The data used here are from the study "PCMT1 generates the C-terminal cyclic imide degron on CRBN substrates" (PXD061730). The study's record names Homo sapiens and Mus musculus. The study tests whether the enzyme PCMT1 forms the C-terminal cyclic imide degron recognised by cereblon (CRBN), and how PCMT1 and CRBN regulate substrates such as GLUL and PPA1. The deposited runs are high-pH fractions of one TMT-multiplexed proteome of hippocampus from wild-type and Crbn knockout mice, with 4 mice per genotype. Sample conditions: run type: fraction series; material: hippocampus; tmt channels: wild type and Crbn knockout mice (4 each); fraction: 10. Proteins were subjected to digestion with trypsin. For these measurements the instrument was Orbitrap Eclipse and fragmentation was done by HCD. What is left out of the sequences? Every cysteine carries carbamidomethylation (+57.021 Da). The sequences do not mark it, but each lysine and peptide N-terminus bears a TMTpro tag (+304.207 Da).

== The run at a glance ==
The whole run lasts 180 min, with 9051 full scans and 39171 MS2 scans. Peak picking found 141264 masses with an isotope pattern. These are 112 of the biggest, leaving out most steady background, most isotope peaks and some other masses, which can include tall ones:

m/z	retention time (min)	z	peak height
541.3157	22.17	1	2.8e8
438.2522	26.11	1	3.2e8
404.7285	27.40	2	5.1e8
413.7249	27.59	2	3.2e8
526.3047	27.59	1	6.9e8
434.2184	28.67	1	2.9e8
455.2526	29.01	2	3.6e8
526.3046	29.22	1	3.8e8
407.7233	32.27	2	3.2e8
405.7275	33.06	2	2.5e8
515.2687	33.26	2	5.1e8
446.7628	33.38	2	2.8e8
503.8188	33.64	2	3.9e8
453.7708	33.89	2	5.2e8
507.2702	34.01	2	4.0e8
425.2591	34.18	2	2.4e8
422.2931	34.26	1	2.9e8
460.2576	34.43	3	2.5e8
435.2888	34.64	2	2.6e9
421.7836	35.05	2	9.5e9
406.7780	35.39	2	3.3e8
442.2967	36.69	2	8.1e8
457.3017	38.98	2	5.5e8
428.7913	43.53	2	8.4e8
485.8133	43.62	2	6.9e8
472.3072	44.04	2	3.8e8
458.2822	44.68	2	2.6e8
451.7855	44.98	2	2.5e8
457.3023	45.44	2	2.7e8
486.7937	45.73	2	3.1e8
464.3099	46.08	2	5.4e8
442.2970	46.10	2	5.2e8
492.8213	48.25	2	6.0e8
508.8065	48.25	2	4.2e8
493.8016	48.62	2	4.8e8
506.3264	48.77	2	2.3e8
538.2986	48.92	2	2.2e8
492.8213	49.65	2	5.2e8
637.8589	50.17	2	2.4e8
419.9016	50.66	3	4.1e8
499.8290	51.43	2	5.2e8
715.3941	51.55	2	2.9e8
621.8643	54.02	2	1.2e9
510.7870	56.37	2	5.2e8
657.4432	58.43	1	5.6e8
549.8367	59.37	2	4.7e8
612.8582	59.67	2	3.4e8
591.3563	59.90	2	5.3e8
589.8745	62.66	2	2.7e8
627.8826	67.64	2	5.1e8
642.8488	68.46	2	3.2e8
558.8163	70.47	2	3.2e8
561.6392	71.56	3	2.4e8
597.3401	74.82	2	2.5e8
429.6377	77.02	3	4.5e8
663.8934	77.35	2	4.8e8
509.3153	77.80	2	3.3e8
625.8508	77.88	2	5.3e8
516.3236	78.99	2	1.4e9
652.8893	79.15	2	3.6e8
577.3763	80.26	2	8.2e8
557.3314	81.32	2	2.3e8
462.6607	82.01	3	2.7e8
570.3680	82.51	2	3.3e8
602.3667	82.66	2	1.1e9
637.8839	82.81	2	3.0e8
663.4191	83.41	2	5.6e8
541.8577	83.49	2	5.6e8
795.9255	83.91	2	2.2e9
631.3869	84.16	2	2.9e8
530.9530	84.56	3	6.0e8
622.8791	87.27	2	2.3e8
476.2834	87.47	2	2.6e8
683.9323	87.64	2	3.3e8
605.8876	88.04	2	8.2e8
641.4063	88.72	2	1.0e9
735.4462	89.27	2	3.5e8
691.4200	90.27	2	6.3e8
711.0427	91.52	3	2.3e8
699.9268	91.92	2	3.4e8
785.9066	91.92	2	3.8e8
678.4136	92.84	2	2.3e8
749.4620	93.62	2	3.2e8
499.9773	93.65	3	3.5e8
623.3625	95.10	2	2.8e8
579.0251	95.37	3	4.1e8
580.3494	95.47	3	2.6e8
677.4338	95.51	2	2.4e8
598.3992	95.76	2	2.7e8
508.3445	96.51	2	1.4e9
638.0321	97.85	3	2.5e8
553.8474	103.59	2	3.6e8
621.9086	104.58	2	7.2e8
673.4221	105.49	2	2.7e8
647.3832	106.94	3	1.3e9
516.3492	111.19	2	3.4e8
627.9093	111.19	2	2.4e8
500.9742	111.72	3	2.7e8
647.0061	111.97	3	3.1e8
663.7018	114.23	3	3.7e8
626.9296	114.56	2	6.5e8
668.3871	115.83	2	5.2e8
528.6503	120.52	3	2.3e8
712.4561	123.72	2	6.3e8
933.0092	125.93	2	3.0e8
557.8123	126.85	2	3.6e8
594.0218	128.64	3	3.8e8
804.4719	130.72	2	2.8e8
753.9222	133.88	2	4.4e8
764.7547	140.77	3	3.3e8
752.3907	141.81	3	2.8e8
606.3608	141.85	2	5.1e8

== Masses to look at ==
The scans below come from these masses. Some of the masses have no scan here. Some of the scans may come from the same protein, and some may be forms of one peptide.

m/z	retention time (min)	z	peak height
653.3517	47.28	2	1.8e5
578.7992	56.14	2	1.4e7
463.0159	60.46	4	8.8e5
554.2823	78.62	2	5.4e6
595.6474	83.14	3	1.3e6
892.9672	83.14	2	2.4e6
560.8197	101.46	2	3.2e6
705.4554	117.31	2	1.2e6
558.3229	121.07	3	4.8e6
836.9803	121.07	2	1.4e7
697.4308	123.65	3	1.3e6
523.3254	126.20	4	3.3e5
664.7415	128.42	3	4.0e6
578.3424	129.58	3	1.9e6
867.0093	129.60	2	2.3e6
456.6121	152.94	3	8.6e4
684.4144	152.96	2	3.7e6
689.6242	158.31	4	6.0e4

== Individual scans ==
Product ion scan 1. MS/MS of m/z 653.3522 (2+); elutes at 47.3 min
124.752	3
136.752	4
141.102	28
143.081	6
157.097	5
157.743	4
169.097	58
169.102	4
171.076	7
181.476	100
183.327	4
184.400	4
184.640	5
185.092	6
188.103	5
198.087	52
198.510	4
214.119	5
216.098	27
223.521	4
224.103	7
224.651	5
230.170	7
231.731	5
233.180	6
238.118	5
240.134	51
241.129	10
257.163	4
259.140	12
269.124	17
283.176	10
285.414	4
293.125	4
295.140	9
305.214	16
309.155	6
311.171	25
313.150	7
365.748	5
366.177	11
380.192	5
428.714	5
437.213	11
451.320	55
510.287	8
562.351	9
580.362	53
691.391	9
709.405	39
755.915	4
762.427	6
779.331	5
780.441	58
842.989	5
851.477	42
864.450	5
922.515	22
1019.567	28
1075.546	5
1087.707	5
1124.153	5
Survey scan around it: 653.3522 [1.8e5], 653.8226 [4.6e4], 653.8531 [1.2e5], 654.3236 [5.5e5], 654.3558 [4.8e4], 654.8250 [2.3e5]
Interpreted peaks: none
Match: not identified

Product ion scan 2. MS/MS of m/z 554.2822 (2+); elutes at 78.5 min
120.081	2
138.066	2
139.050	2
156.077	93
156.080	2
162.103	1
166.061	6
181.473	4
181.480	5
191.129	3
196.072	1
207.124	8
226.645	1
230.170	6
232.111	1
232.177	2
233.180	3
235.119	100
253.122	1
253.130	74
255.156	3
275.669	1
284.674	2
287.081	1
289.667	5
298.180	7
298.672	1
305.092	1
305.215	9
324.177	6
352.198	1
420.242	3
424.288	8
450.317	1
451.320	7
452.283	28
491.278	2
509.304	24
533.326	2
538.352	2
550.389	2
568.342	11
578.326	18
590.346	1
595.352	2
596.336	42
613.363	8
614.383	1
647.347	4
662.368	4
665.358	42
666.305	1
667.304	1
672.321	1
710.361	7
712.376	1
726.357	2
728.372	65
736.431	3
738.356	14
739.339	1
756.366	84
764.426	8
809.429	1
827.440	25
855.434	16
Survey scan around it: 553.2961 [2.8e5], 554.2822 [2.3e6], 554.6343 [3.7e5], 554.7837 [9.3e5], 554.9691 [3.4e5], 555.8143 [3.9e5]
Interpreted peaks:
120.081,imm(F)
138.066,y1-H2O+
156.077,y1+
235.119,y2-H2O+
253.130,y2+
287.081,int GSC-H2O
305.092,int GSC
305.215,whole tag
352.198,y3+
424.288,a1+
452.283,b1+
509.304,b2+
568.342,a3+
578.326,b3-H2O+
596.336,b3+
728.372,a4+
738.356,b4-H2O+
756.366,b4+
827.440,a5+
855.434,b5+
Match: FGSCVPH
Confidence: secure, 99%

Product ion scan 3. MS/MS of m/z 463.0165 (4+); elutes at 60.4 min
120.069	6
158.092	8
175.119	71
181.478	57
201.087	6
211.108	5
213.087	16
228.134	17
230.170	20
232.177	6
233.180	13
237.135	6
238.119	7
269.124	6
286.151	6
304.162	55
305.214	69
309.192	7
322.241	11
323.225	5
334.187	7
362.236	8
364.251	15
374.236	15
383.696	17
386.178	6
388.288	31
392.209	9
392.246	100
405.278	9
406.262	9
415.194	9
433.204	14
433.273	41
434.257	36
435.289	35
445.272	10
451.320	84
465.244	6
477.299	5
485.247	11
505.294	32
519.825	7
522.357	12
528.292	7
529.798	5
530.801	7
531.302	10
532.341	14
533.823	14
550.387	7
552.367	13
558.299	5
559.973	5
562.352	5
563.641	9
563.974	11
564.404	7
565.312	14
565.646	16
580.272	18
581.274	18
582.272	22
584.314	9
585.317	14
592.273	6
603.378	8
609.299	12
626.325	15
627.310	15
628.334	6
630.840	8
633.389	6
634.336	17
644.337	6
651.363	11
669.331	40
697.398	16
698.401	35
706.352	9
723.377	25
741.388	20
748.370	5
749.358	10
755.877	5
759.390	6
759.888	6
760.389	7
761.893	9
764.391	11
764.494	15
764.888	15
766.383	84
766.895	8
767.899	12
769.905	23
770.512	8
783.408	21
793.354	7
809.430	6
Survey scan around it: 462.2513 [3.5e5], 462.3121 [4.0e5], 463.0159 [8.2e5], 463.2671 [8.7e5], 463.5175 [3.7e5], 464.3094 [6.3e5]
Interpreted peaks:
158.092,y1-NH3+
175.119,y1+
286.151,y2-H2O+
304.162,y2+
305.214,whole tag
383.696,y6-NH3++
392.209,y6++
406.262,a1+
415.194,y3-H2O+
433.204,y3+
434.257,b1+
477.299,a2+
505.294,b2+
533.823,b4++
609.299,int PPREE
633.389,int AEK
634.336,b3+
669.331,y5-NH3+
766.383,y6-NH3+
783.408,y6+
Match: EAEKPPREER
Confidence: secure, 99%

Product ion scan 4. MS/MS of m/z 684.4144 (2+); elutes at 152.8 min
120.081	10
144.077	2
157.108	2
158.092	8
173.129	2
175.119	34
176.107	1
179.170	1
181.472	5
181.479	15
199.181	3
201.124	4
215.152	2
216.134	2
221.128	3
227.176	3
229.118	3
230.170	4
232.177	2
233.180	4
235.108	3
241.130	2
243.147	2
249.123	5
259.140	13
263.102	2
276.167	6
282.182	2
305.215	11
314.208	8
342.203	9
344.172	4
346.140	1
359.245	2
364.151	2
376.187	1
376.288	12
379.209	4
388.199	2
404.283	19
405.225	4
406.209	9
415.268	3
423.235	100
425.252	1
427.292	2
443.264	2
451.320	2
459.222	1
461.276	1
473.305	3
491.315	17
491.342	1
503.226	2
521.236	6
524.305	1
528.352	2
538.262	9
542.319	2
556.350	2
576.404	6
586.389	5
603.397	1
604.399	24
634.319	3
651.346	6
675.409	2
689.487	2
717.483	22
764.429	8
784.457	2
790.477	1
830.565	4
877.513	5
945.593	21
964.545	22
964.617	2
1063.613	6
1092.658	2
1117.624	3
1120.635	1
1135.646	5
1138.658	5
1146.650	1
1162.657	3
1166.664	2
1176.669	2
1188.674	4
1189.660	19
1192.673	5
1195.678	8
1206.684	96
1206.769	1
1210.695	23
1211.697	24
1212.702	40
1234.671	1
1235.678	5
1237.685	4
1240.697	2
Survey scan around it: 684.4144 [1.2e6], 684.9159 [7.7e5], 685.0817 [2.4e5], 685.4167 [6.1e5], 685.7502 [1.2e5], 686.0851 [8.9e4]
Interpreted peaks:
120.081,imm(F)
157.108,y1-H2O+
158.092,y1-NH3+
173.129,int SI-CO
175.119,y1+
199.181,int IL-CO
201.124,int SI
221.128,int FT-CO
227.176,int IL
229.118,int LD
235.108,int DF-CO
249.123,int FT
259.140,y2-NH3+
263.102,int DF
276.167,y2+
305.215,whole tag
314.208,int SIL
342.203,int LLD
346.140,int DFT-H2O
364.151,int DFT
376.187,int LDF
376.288,a1+
404.283,b1+
405.225,y3-H2O+
406.209,y3-NH3+
423.235,y3+
427.292,int SILL
473.305,b2-H2O+
491.315,b2+
521.236,y4-NH3+
538.262,y4+
576.404,a3+
586.389,b3-H2O+
604.399,b3+
634.319,y5-NH3+
651.346,y5+
675.409,precursor-H2O++
689.487,a4+
717.483,b4+
764.429,y6+
830.565,b5+
877.513,y7+
945.593,b6+
964.545,y8+
1092.658,b7+
Match: VSILLDFTR
Confidence: secure, 99%

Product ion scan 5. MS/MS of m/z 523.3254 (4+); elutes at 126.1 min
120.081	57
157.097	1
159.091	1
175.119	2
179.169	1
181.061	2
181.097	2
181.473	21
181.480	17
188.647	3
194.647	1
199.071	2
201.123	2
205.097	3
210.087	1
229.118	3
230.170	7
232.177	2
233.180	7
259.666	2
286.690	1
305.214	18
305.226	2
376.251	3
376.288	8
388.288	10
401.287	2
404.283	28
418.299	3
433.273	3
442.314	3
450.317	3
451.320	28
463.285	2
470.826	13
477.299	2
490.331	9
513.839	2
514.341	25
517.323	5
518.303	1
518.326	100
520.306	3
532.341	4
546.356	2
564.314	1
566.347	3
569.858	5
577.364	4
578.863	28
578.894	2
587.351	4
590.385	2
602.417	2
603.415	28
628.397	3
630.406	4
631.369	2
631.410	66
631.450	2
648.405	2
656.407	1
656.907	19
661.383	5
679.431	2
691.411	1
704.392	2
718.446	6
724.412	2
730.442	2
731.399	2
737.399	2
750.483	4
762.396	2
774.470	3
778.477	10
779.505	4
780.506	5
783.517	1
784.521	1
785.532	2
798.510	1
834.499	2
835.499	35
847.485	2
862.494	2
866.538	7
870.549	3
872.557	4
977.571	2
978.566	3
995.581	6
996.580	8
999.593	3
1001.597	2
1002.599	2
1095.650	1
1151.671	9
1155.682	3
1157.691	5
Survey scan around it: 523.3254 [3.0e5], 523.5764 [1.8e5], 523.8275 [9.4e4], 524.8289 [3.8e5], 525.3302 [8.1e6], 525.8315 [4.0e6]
Interpreted peaks:
120.081,imm(F)
157.097,int GV
201.123,int VE-CO
205.097,int FG
229.118,int VE
305.214,whole tag
376.288,a1+
404.283,b1+
442.314,y2++
451.320,y1+
470.826,y3++
490.331,a2+
514.341,y4++
518.326,b2+
569.858,y5-H2O++
577.364,int SGK
578.863,y5++
603.415,a3+
628.397,y6++
631.410,b3+
656.907,y7++
730.442,y8++
750.483,a4+
778.477,b4+
835.499,b5+
Match: VNIFGVESGKK
Confidence: secure, 99%

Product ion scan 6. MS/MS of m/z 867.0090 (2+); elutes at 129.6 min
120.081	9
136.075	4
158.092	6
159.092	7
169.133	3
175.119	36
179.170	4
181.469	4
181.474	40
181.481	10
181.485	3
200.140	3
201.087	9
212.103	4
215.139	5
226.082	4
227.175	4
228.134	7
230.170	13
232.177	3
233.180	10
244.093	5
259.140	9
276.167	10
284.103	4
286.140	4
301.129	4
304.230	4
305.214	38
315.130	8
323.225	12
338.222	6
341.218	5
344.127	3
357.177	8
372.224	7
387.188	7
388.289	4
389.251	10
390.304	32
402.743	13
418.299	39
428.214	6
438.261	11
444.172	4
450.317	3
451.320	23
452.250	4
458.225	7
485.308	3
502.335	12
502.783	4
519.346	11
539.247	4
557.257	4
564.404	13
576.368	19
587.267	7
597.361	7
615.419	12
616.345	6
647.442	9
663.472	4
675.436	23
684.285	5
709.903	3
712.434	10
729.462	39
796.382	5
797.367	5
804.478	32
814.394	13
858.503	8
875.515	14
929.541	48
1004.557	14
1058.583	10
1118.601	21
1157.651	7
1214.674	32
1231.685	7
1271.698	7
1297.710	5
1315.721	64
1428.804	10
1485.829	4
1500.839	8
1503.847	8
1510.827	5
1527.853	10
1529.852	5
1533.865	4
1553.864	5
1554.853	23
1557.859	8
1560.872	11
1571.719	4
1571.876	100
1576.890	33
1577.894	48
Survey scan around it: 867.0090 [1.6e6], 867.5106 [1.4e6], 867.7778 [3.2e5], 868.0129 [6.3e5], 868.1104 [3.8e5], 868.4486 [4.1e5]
Interpreted peaks:
158.092,y1-NH3+
175.119,y1+
200.140,int NL-CO
201.087,int EA
215.139,int LT
226.082,int EN-H2O
227.175,int LL
228.134,int NL
244.093,int EN
259.140,y2-NH3+
276.167,y2+
286.140,int GVE
305.214,whole tag
315.130,int AEN
341.218,int NLL
357.177,int ENL
372.224,y3-NH3+
387.188,int TGVE
389.251,y3+
390.304,a1+
418.299,b1+
428.214,int AENL
444.172,int EAEN
485.308,y4-NH3+
502.335,y4+
519.346,b2+
576.368,b3+
615.419,y5+
647.442,a4+
675.436,b4+
712.434,y6-NH3+
729.462,y6+
804.478,b5+
858.503,y7+
875.515,b6+
929.541,y8+
1004.557,b7+
1058.583,y9+
1118.601,b8+
1157.651,y10+
1214.674,y11+
1231.685,b9+
1297.710,y12-H2O+
1315.721,y12+
Match: ITGVEAENLLLTR
Confidence: secure, 99%

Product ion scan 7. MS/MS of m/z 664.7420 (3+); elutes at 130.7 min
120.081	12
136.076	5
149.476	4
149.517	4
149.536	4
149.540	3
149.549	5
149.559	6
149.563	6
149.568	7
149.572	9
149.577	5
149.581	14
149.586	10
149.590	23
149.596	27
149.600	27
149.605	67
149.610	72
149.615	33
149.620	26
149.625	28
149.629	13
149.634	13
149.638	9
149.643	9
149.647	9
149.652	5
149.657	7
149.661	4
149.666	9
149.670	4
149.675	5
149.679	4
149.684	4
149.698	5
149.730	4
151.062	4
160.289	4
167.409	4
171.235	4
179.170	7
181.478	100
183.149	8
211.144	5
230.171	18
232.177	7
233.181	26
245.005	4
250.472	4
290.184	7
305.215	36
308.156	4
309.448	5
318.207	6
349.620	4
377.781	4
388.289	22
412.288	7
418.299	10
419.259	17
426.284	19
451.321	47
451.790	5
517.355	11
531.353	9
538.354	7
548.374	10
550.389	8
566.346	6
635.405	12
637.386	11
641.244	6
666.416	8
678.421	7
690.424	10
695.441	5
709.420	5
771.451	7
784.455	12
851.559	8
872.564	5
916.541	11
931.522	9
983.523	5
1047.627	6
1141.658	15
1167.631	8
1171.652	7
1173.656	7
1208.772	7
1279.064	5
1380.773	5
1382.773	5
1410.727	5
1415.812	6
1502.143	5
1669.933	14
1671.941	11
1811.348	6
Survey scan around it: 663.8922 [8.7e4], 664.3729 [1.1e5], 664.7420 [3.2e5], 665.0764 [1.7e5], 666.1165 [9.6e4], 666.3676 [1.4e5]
Interpreted peaks:
120.081,imm(F)
305.215,whole tag
419.259,b1+
426.284,b2++
451.321,y1+
531.353,b4++
566.346,y2+
637.386,y3+
678.421,b6++
771.451,b8++
784.455,y4+
851.559,b2+
931.522,y5+
1141.658,y7+
1208.772,b5+
Match: NKPLFFADK
Confidence: secure, 99%

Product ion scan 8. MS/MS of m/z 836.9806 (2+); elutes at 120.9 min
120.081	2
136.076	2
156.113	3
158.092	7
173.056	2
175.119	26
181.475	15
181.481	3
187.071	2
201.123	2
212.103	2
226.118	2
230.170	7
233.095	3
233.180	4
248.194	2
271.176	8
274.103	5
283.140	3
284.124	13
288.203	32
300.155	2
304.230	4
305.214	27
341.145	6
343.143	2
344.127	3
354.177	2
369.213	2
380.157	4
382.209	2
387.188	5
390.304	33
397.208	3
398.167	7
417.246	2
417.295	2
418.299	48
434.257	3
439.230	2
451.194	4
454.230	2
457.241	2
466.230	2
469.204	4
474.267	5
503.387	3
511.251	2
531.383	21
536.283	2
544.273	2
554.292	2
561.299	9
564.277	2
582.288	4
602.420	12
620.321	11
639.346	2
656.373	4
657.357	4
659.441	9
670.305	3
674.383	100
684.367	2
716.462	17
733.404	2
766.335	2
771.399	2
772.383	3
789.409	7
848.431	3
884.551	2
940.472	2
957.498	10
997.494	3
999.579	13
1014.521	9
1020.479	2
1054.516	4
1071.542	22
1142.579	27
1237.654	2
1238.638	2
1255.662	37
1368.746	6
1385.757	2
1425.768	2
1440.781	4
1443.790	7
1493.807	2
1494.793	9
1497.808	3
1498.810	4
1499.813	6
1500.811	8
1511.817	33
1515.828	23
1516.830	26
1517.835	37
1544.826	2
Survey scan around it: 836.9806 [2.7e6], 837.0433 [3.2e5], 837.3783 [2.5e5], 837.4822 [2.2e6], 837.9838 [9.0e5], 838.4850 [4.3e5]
Interpreted peaks:
158.092,y1-NH3+
175.119,y1+
187.071,int AD
201.123,int LS
212.103,int GGP
226.118,int GPA
271.176,y2-NH3+
274.103,int SGE
283.140,int AGGP
284.124,int PAD
288.203,y2+
300.155,int ADL
305.214,whole tag
341.145,int GPAD
387.188,int ADLS
390.304,a1+
397.208,int PADL
417.246,y3+
418.299,b1+
457.241,y4-NH3+
474.267,y4+
503.387,a2+
531.383,b2+
544.273,y5-NH3+
561.299,y5+
602.420,b3+
656.373,y6-H2O+
657.357,y6-NH3+
659.441,b4+
674.383,y6+
716.462,b5+
771.399,y7-H2O+
772.383,y7-NH3+
789.409,y7+
884.551,b7+
940.472,y9-NH3+
957.498,y9+
997.494,y10-NH3+
999.579,b8+
1014.521,y10+
1054.516,y11-NH3+
1071.542,y11+
1142.579,y12+
1237.654,y13-H2O+
1238.638,y13-NH3+
1255.662,y13+
1385.757,b12+
Match: ILAGGPADLSGELR
Confidence: secure, 99%

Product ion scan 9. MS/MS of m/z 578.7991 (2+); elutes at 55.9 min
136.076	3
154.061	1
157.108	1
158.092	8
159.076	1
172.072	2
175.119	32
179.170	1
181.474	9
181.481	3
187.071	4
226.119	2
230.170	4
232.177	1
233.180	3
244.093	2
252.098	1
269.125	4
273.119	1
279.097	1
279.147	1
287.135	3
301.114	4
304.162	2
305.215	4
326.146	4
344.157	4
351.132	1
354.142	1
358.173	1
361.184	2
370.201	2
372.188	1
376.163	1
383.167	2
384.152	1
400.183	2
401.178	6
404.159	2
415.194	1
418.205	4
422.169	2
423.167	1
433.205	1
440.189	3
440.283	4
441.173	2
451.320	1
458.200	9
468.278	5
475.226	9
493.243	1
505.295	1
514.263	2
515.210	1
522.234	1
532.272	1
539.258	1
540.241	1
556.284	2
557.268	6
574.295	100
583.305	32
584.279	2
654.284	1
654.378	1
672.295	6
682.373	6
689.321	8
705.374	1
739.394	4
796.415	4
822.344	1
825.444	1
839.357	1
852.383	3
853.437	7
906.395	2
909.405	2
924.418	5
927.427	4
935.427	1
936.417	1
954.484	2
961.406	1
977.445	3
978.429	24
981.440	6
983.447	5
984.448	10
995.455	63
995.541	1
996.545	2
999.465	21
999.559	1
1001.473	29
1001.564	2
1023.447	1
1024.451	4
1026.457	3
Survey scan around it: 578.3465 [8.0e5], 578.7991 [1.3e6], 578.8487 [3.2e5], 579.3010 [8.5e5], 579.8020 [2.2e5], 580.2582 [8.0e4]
Interpreted peaks:
136.076,imm(Y)
157.108,y1-H2O+
158.092,y1-NH3+
159.076,int GE-CO
172.072,int GGG
175.119,y1+
187.071,int GE
244.093,int GGE
287.135,y2-NH3+
301.114,int GGGE
304.162,y2+
305.215,whole tag
344.157,y3-NH3+
361.184,y3+
401.178,y4-NH3+
418.205,y4+
440.283,a1+
458.200,y5-NH3+
468.278,b1+
475.226,y5+
556.284,y6-H2O+
557.268,y6-NH3+
574.295,y6+
583.305,b2+
654.378,a3+
672.295,y7-NH3+
682.373,b3+
689.321,y7+
739.394,b4+
796.415,b5+
825.444,a6+
853.437,b6+
Match: YDVGGGER
Confidence: secure, 99%

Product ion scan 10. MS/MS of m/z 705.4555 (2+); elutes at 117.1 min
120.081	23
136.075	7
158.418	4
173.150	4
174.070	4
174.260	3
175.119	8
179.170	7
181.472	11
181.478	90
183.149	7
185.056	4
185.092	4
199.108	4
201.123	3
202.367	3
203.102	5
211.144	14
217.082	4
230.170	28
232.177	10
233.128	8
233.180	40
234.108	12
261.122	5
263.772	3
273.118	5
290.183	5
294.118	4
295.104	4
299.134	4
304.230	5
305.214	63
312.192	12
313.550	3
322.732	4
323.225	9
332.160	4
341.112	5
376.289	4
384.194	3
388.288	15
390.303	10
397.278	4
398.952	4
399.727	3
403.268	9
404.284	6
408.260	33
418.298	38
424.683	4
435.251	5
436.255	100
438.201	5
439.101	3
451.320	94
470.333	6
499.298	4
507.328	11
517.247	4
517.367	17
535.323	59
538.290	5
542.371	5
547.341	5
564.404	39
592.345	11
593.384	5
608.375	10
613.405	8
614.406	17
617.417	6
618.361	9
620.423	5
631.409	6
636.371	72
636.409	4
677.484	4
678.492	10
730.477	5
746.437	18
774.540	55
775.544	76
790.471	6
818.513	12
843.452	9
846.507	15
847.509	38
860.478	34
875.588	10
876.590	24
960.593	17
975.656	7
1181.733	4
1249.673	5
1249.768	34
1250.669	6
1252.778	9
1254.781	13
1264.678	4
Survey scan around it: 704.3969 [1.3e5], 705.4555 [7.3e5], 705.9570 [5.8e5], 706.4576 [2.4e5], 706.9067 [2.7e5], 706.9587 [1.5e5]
Interpreted peaks:
305.214,whole tag
312.192,int TPL
408.260,a1+
436.255,b1+
451.320,y1+
507.328,a2+
535.323,b2+
564.404,y2+
608.375,a3+
618.361,b3-H2O+
636.371,b3+
677.484,y3+
774.540,y4+
818.513,a5+
846.507,b5+
875.588,y5+
Match: MVTPLIK
Confidence: secure, 98%

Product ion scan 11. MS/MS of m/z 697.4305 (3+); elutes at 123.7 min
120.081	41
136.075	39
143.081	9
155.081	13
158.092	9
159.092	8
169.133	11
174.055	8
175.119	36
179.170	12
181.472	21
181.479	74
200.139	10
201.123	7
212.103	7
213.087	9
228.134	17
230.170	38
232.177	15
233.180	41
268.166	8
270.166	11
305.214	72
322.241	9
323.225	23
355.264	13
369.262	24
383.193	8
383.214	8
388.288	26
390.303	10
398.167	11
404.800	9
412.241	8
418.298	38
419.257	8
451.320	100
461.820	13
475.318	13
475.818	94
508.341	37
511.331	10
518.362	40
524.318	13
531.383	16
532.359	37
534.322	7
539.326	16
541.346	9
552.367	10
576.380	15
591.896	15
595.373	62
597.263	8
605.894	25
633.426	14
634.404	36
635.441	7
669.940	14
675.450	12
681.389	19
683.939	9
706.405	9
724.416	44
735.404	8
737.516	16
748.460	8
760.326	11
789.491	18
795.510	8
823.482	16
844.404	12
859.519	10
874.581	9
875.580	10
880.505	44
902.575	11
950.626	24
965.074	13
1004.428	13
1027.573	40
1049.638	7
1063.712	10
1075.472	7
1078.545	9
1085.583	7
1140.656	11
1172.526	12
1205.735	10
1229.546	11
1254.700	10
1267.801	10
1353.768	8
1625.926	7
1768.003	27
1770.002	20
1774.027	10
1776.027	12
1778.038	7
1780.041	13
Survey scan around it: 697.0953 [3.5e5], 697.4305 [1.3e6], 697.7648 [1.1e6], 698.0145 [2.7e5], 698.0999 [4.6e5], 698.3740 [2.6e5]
Interpreted peaks:
120.081,imm(F)
305.214,whole tag
369.262,b1++
451.320,y1+
475.818,b3++
508.341,y2+
532.359,b4++
595.373,y3+
605.894,b5++
634.404,b6++
683.939,b7++
706.405,y4-H2O+
724.416,y4+
737.516,b1+
748.460,b8++
823.482,y5+
880.505,y6+
950.626,b3+
1027.573,y7+
1063.712,b4+
1140.656,y8+
1254.700,y9+
1267.801,b6+
1353.768,y10+
Match: KVNIFGVESGK
Confidence: secure, 99%

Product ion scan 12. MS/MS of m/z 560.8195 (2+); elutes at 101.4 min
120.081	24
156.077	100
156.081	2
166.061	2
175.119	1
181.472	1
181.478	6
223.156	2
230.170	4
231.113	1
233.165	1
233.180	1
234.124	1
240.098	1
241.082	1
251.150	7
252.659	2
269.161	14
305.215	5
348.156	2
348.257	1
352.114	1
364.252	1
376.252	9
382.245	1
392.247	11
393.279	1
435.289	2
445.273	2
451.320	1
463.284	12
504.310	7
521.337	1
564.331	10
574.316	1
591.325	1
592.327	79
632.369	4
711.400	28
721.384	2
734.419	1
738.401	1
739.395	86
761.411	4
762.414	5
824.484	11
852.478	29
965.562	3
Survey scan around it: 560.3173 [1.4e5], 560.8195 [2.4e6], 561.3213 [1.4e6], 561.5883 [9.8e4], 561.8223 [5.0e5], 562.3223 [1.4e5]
Interpreted peaks:
120.081,imm(F)
156.077,y1+
251.150,y2-H2O+
269.161,y2+
305.215,whole tag
348.156,int AEF
364.252,a1+
382.245,y3+
392.247,b1+
435.289,a2+
445.273,b2-H2O+
463.284,b2+
564.331,a3+
574.316,b3-H2O+
592.327,b3+
711.400,a4+
721.384,b4-H2O+
739.395,b4+
824.484,a5+
852.478,b5+
965.562,b6+
Match: SAEFLLH
Confidence: secure, 99%

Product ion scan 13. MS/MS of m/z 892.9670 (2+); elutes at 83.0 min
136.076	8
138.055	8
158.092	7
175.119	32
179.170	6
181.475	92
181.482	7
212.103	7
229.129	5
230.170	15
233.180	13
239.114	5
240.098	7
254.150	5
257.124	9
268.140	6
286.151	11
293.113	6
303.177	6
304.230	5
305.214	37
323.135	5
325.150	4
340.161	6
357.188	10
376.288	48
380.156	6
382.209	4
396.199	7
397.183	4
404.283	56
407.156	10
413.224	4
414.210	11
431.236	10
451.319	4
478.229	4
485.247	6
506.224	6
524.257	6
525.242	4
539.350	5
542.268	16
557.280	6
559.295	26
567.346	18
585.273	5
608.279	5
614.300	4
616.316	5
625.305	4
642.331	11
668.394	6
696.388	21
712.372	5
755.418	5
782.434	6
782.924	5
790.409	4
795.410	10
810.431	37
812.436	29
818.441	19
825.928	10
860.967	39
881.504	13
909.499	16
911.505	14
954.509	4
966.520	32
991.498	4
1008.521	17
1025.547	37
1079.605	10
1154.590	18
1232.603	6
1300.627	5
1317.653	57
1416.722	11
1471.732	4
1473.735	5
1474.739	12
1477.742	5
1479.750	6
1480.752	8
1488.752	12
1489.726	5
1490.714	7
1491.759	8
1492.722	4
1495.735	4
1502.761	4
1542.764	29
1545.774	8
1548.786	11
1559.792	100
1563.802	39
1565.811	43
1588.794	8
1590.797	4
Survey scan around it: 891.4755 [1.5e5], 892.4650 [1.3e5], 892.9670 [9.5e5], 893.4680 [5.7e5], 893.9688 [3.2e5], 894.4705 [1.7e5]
Interpreted peaks:
136.076,imm(Y)
158.092,y1-NH3+
175.119,y1+
286.151,y2-NH3+
303.177,y2+
305.214,whole tag
376.288,a1+
404.283,b1+
407.156,int YEN
413.224,y3-H2O+
414.210,y3-NH3+
431.236,y3+
506.224,int YENV
539.350,a2+
542.268,y4-NH3+
559.295,y4+
567.346,b2+
642.331,y5-CH4SO+
668.394,a3+
696.388,b3+
755.418,y6-CH4SO+
782.434,a4+
810.431,b4+
812.436,y7-CH4SO+
860.967,precursor-CH4SO++
881.504,a5+
909.499,b5+
911.505,y8-CH4SO+
966.520,b6+
1025.547,y9-CH4SO+
1079.605,b7+
1154.590,y10-CH4SO+
1317.653,y11-CH4SO+
Match: VYENVGLM[Oxidation]QQQR
Confidence: secure, 99%

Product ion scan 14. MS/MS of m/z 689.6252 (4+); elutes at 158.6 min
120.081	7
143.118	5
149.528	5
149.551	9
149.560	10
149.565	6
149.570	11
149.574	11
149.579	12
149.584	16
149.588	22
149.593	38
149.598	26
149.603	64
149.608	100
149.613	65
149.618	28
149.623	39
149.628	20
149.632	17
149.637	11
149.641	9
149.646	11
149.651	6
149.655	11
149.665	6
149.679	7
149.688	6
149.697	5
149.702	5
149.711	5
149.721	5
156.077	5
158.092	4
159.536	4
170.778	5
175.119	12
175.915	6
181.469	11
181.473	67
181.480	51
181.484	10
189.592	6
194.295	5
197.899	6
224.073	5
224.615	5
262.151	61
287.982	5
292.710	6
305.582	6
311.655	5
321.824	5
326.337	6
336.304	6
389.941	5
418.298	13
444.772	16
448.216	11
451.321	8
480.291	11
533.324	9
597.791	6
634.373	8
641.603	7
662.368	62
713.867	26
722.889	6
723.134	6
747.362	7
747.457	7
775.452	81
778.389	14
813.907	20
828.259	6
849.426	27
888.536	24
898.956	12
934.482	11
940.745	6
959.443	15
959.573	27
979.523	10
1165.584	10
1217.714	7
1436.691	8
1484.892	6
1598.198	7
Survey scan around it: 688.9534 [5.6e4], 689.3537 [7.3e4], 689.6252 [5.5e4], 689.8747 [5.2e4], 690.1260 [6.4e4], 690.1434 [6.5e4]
Interpreted peaks:
158.092,y1-NH3+
175.119,y1+
262.151,y2+
418.298,b1+
448.216,y4+
533.324,b2+
634.373,a3+
662.368,b3+
713.867,y13++
747.362,y7+
747.457,a4+
775.452,b4+
778.389,y14++
813.907,y15++
849.426,y16++
888.536,b5+
898.956,y17++
934.482,y18++
959.443,y9+
959.573,b6+
Match: LDEILAVAAEPTLRPDIADADSR
Confidence: secure, 99%

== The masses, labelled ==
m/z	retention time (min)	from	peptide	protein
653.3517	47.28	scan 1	unknown	-
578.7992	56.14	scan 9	YDVGGGER	Ptpn11
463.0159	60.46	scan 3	EAEKPPREER	Shank3
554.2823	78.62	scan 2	FGSCVPH	Dlg3 (or a close relative)
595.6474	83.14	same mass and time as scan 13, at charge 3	VYENVGLM[Oxidation]QQQR	Ptpn11
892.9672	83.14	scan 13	VYENVGLM[Oxidation]QQQR	Ptpn11
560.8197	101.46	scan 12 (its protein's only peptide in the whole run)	SAEFLLH	Rpl17 (rests on one peptide)
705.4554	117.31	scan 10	MVTPLIK	Pgs1
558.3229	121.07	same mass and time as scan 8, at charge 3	ILAGGPADLSGELR	Dlg3 (or a close relative)
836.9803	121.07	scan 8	ILAGGPADLSGELR	Dlg3 (or a close relative)
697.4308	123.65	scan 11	KVNIFGVESGK	Skic8
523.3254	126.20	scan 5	VNIFGVESGKK	Skic8
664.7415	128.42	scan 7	NKPLFFADK	Anxa6
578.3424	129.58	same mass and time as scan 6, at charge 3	ITGVEAENLLLTR	Ptpn11
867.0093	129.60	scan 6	ITGVEAENLLLTR	Ptpn11
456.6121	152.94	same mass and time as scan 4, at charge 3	VSILLDFTR	Pgs1
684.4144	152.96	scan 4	VSILLDFTR	Pgs1
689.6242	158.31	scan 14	LDEILAVAAEPTLRPDIADADSR	Shank3

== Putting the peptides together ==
- Scans 2 and 8: 2 peptides of Disks large homolog 3 (Dlg3, P70175). These scans cover residues 432-445 and 684-690 of its 849 residues. Each could also come from a close relative.
- Scans 3 and 14: 2 peptides of SH3 and multiple ankyrin repeat domains protein 3 (Shank3, Q4ACU6). These scans cover residues 713-735 and 1177-1186 of its 1730 residues.
- Scans 4 and 10: 2 peptides of CDP-diacylglycerol--glycerol-3-phosphate 3-phosphatidyltransferase, mitochondrial (Pgs1, Q8BHF7). These scans cover residues 156-164 and 544-550 of its 553 residues.
- Scans 5 and 11: 2 peptides of Superkiller complex protein 8 (Skic8, Q9ERF3). These scans cover residues 129-140 of its 305 residues.
- Scans 6, 9 and 13: 3 peptides of Tyrosine-protein phosphatase non-receptor type 11 (Ptpn11, P35235). These scans cover residues 11-23, 179-186 and 579-590 of its 593 residues.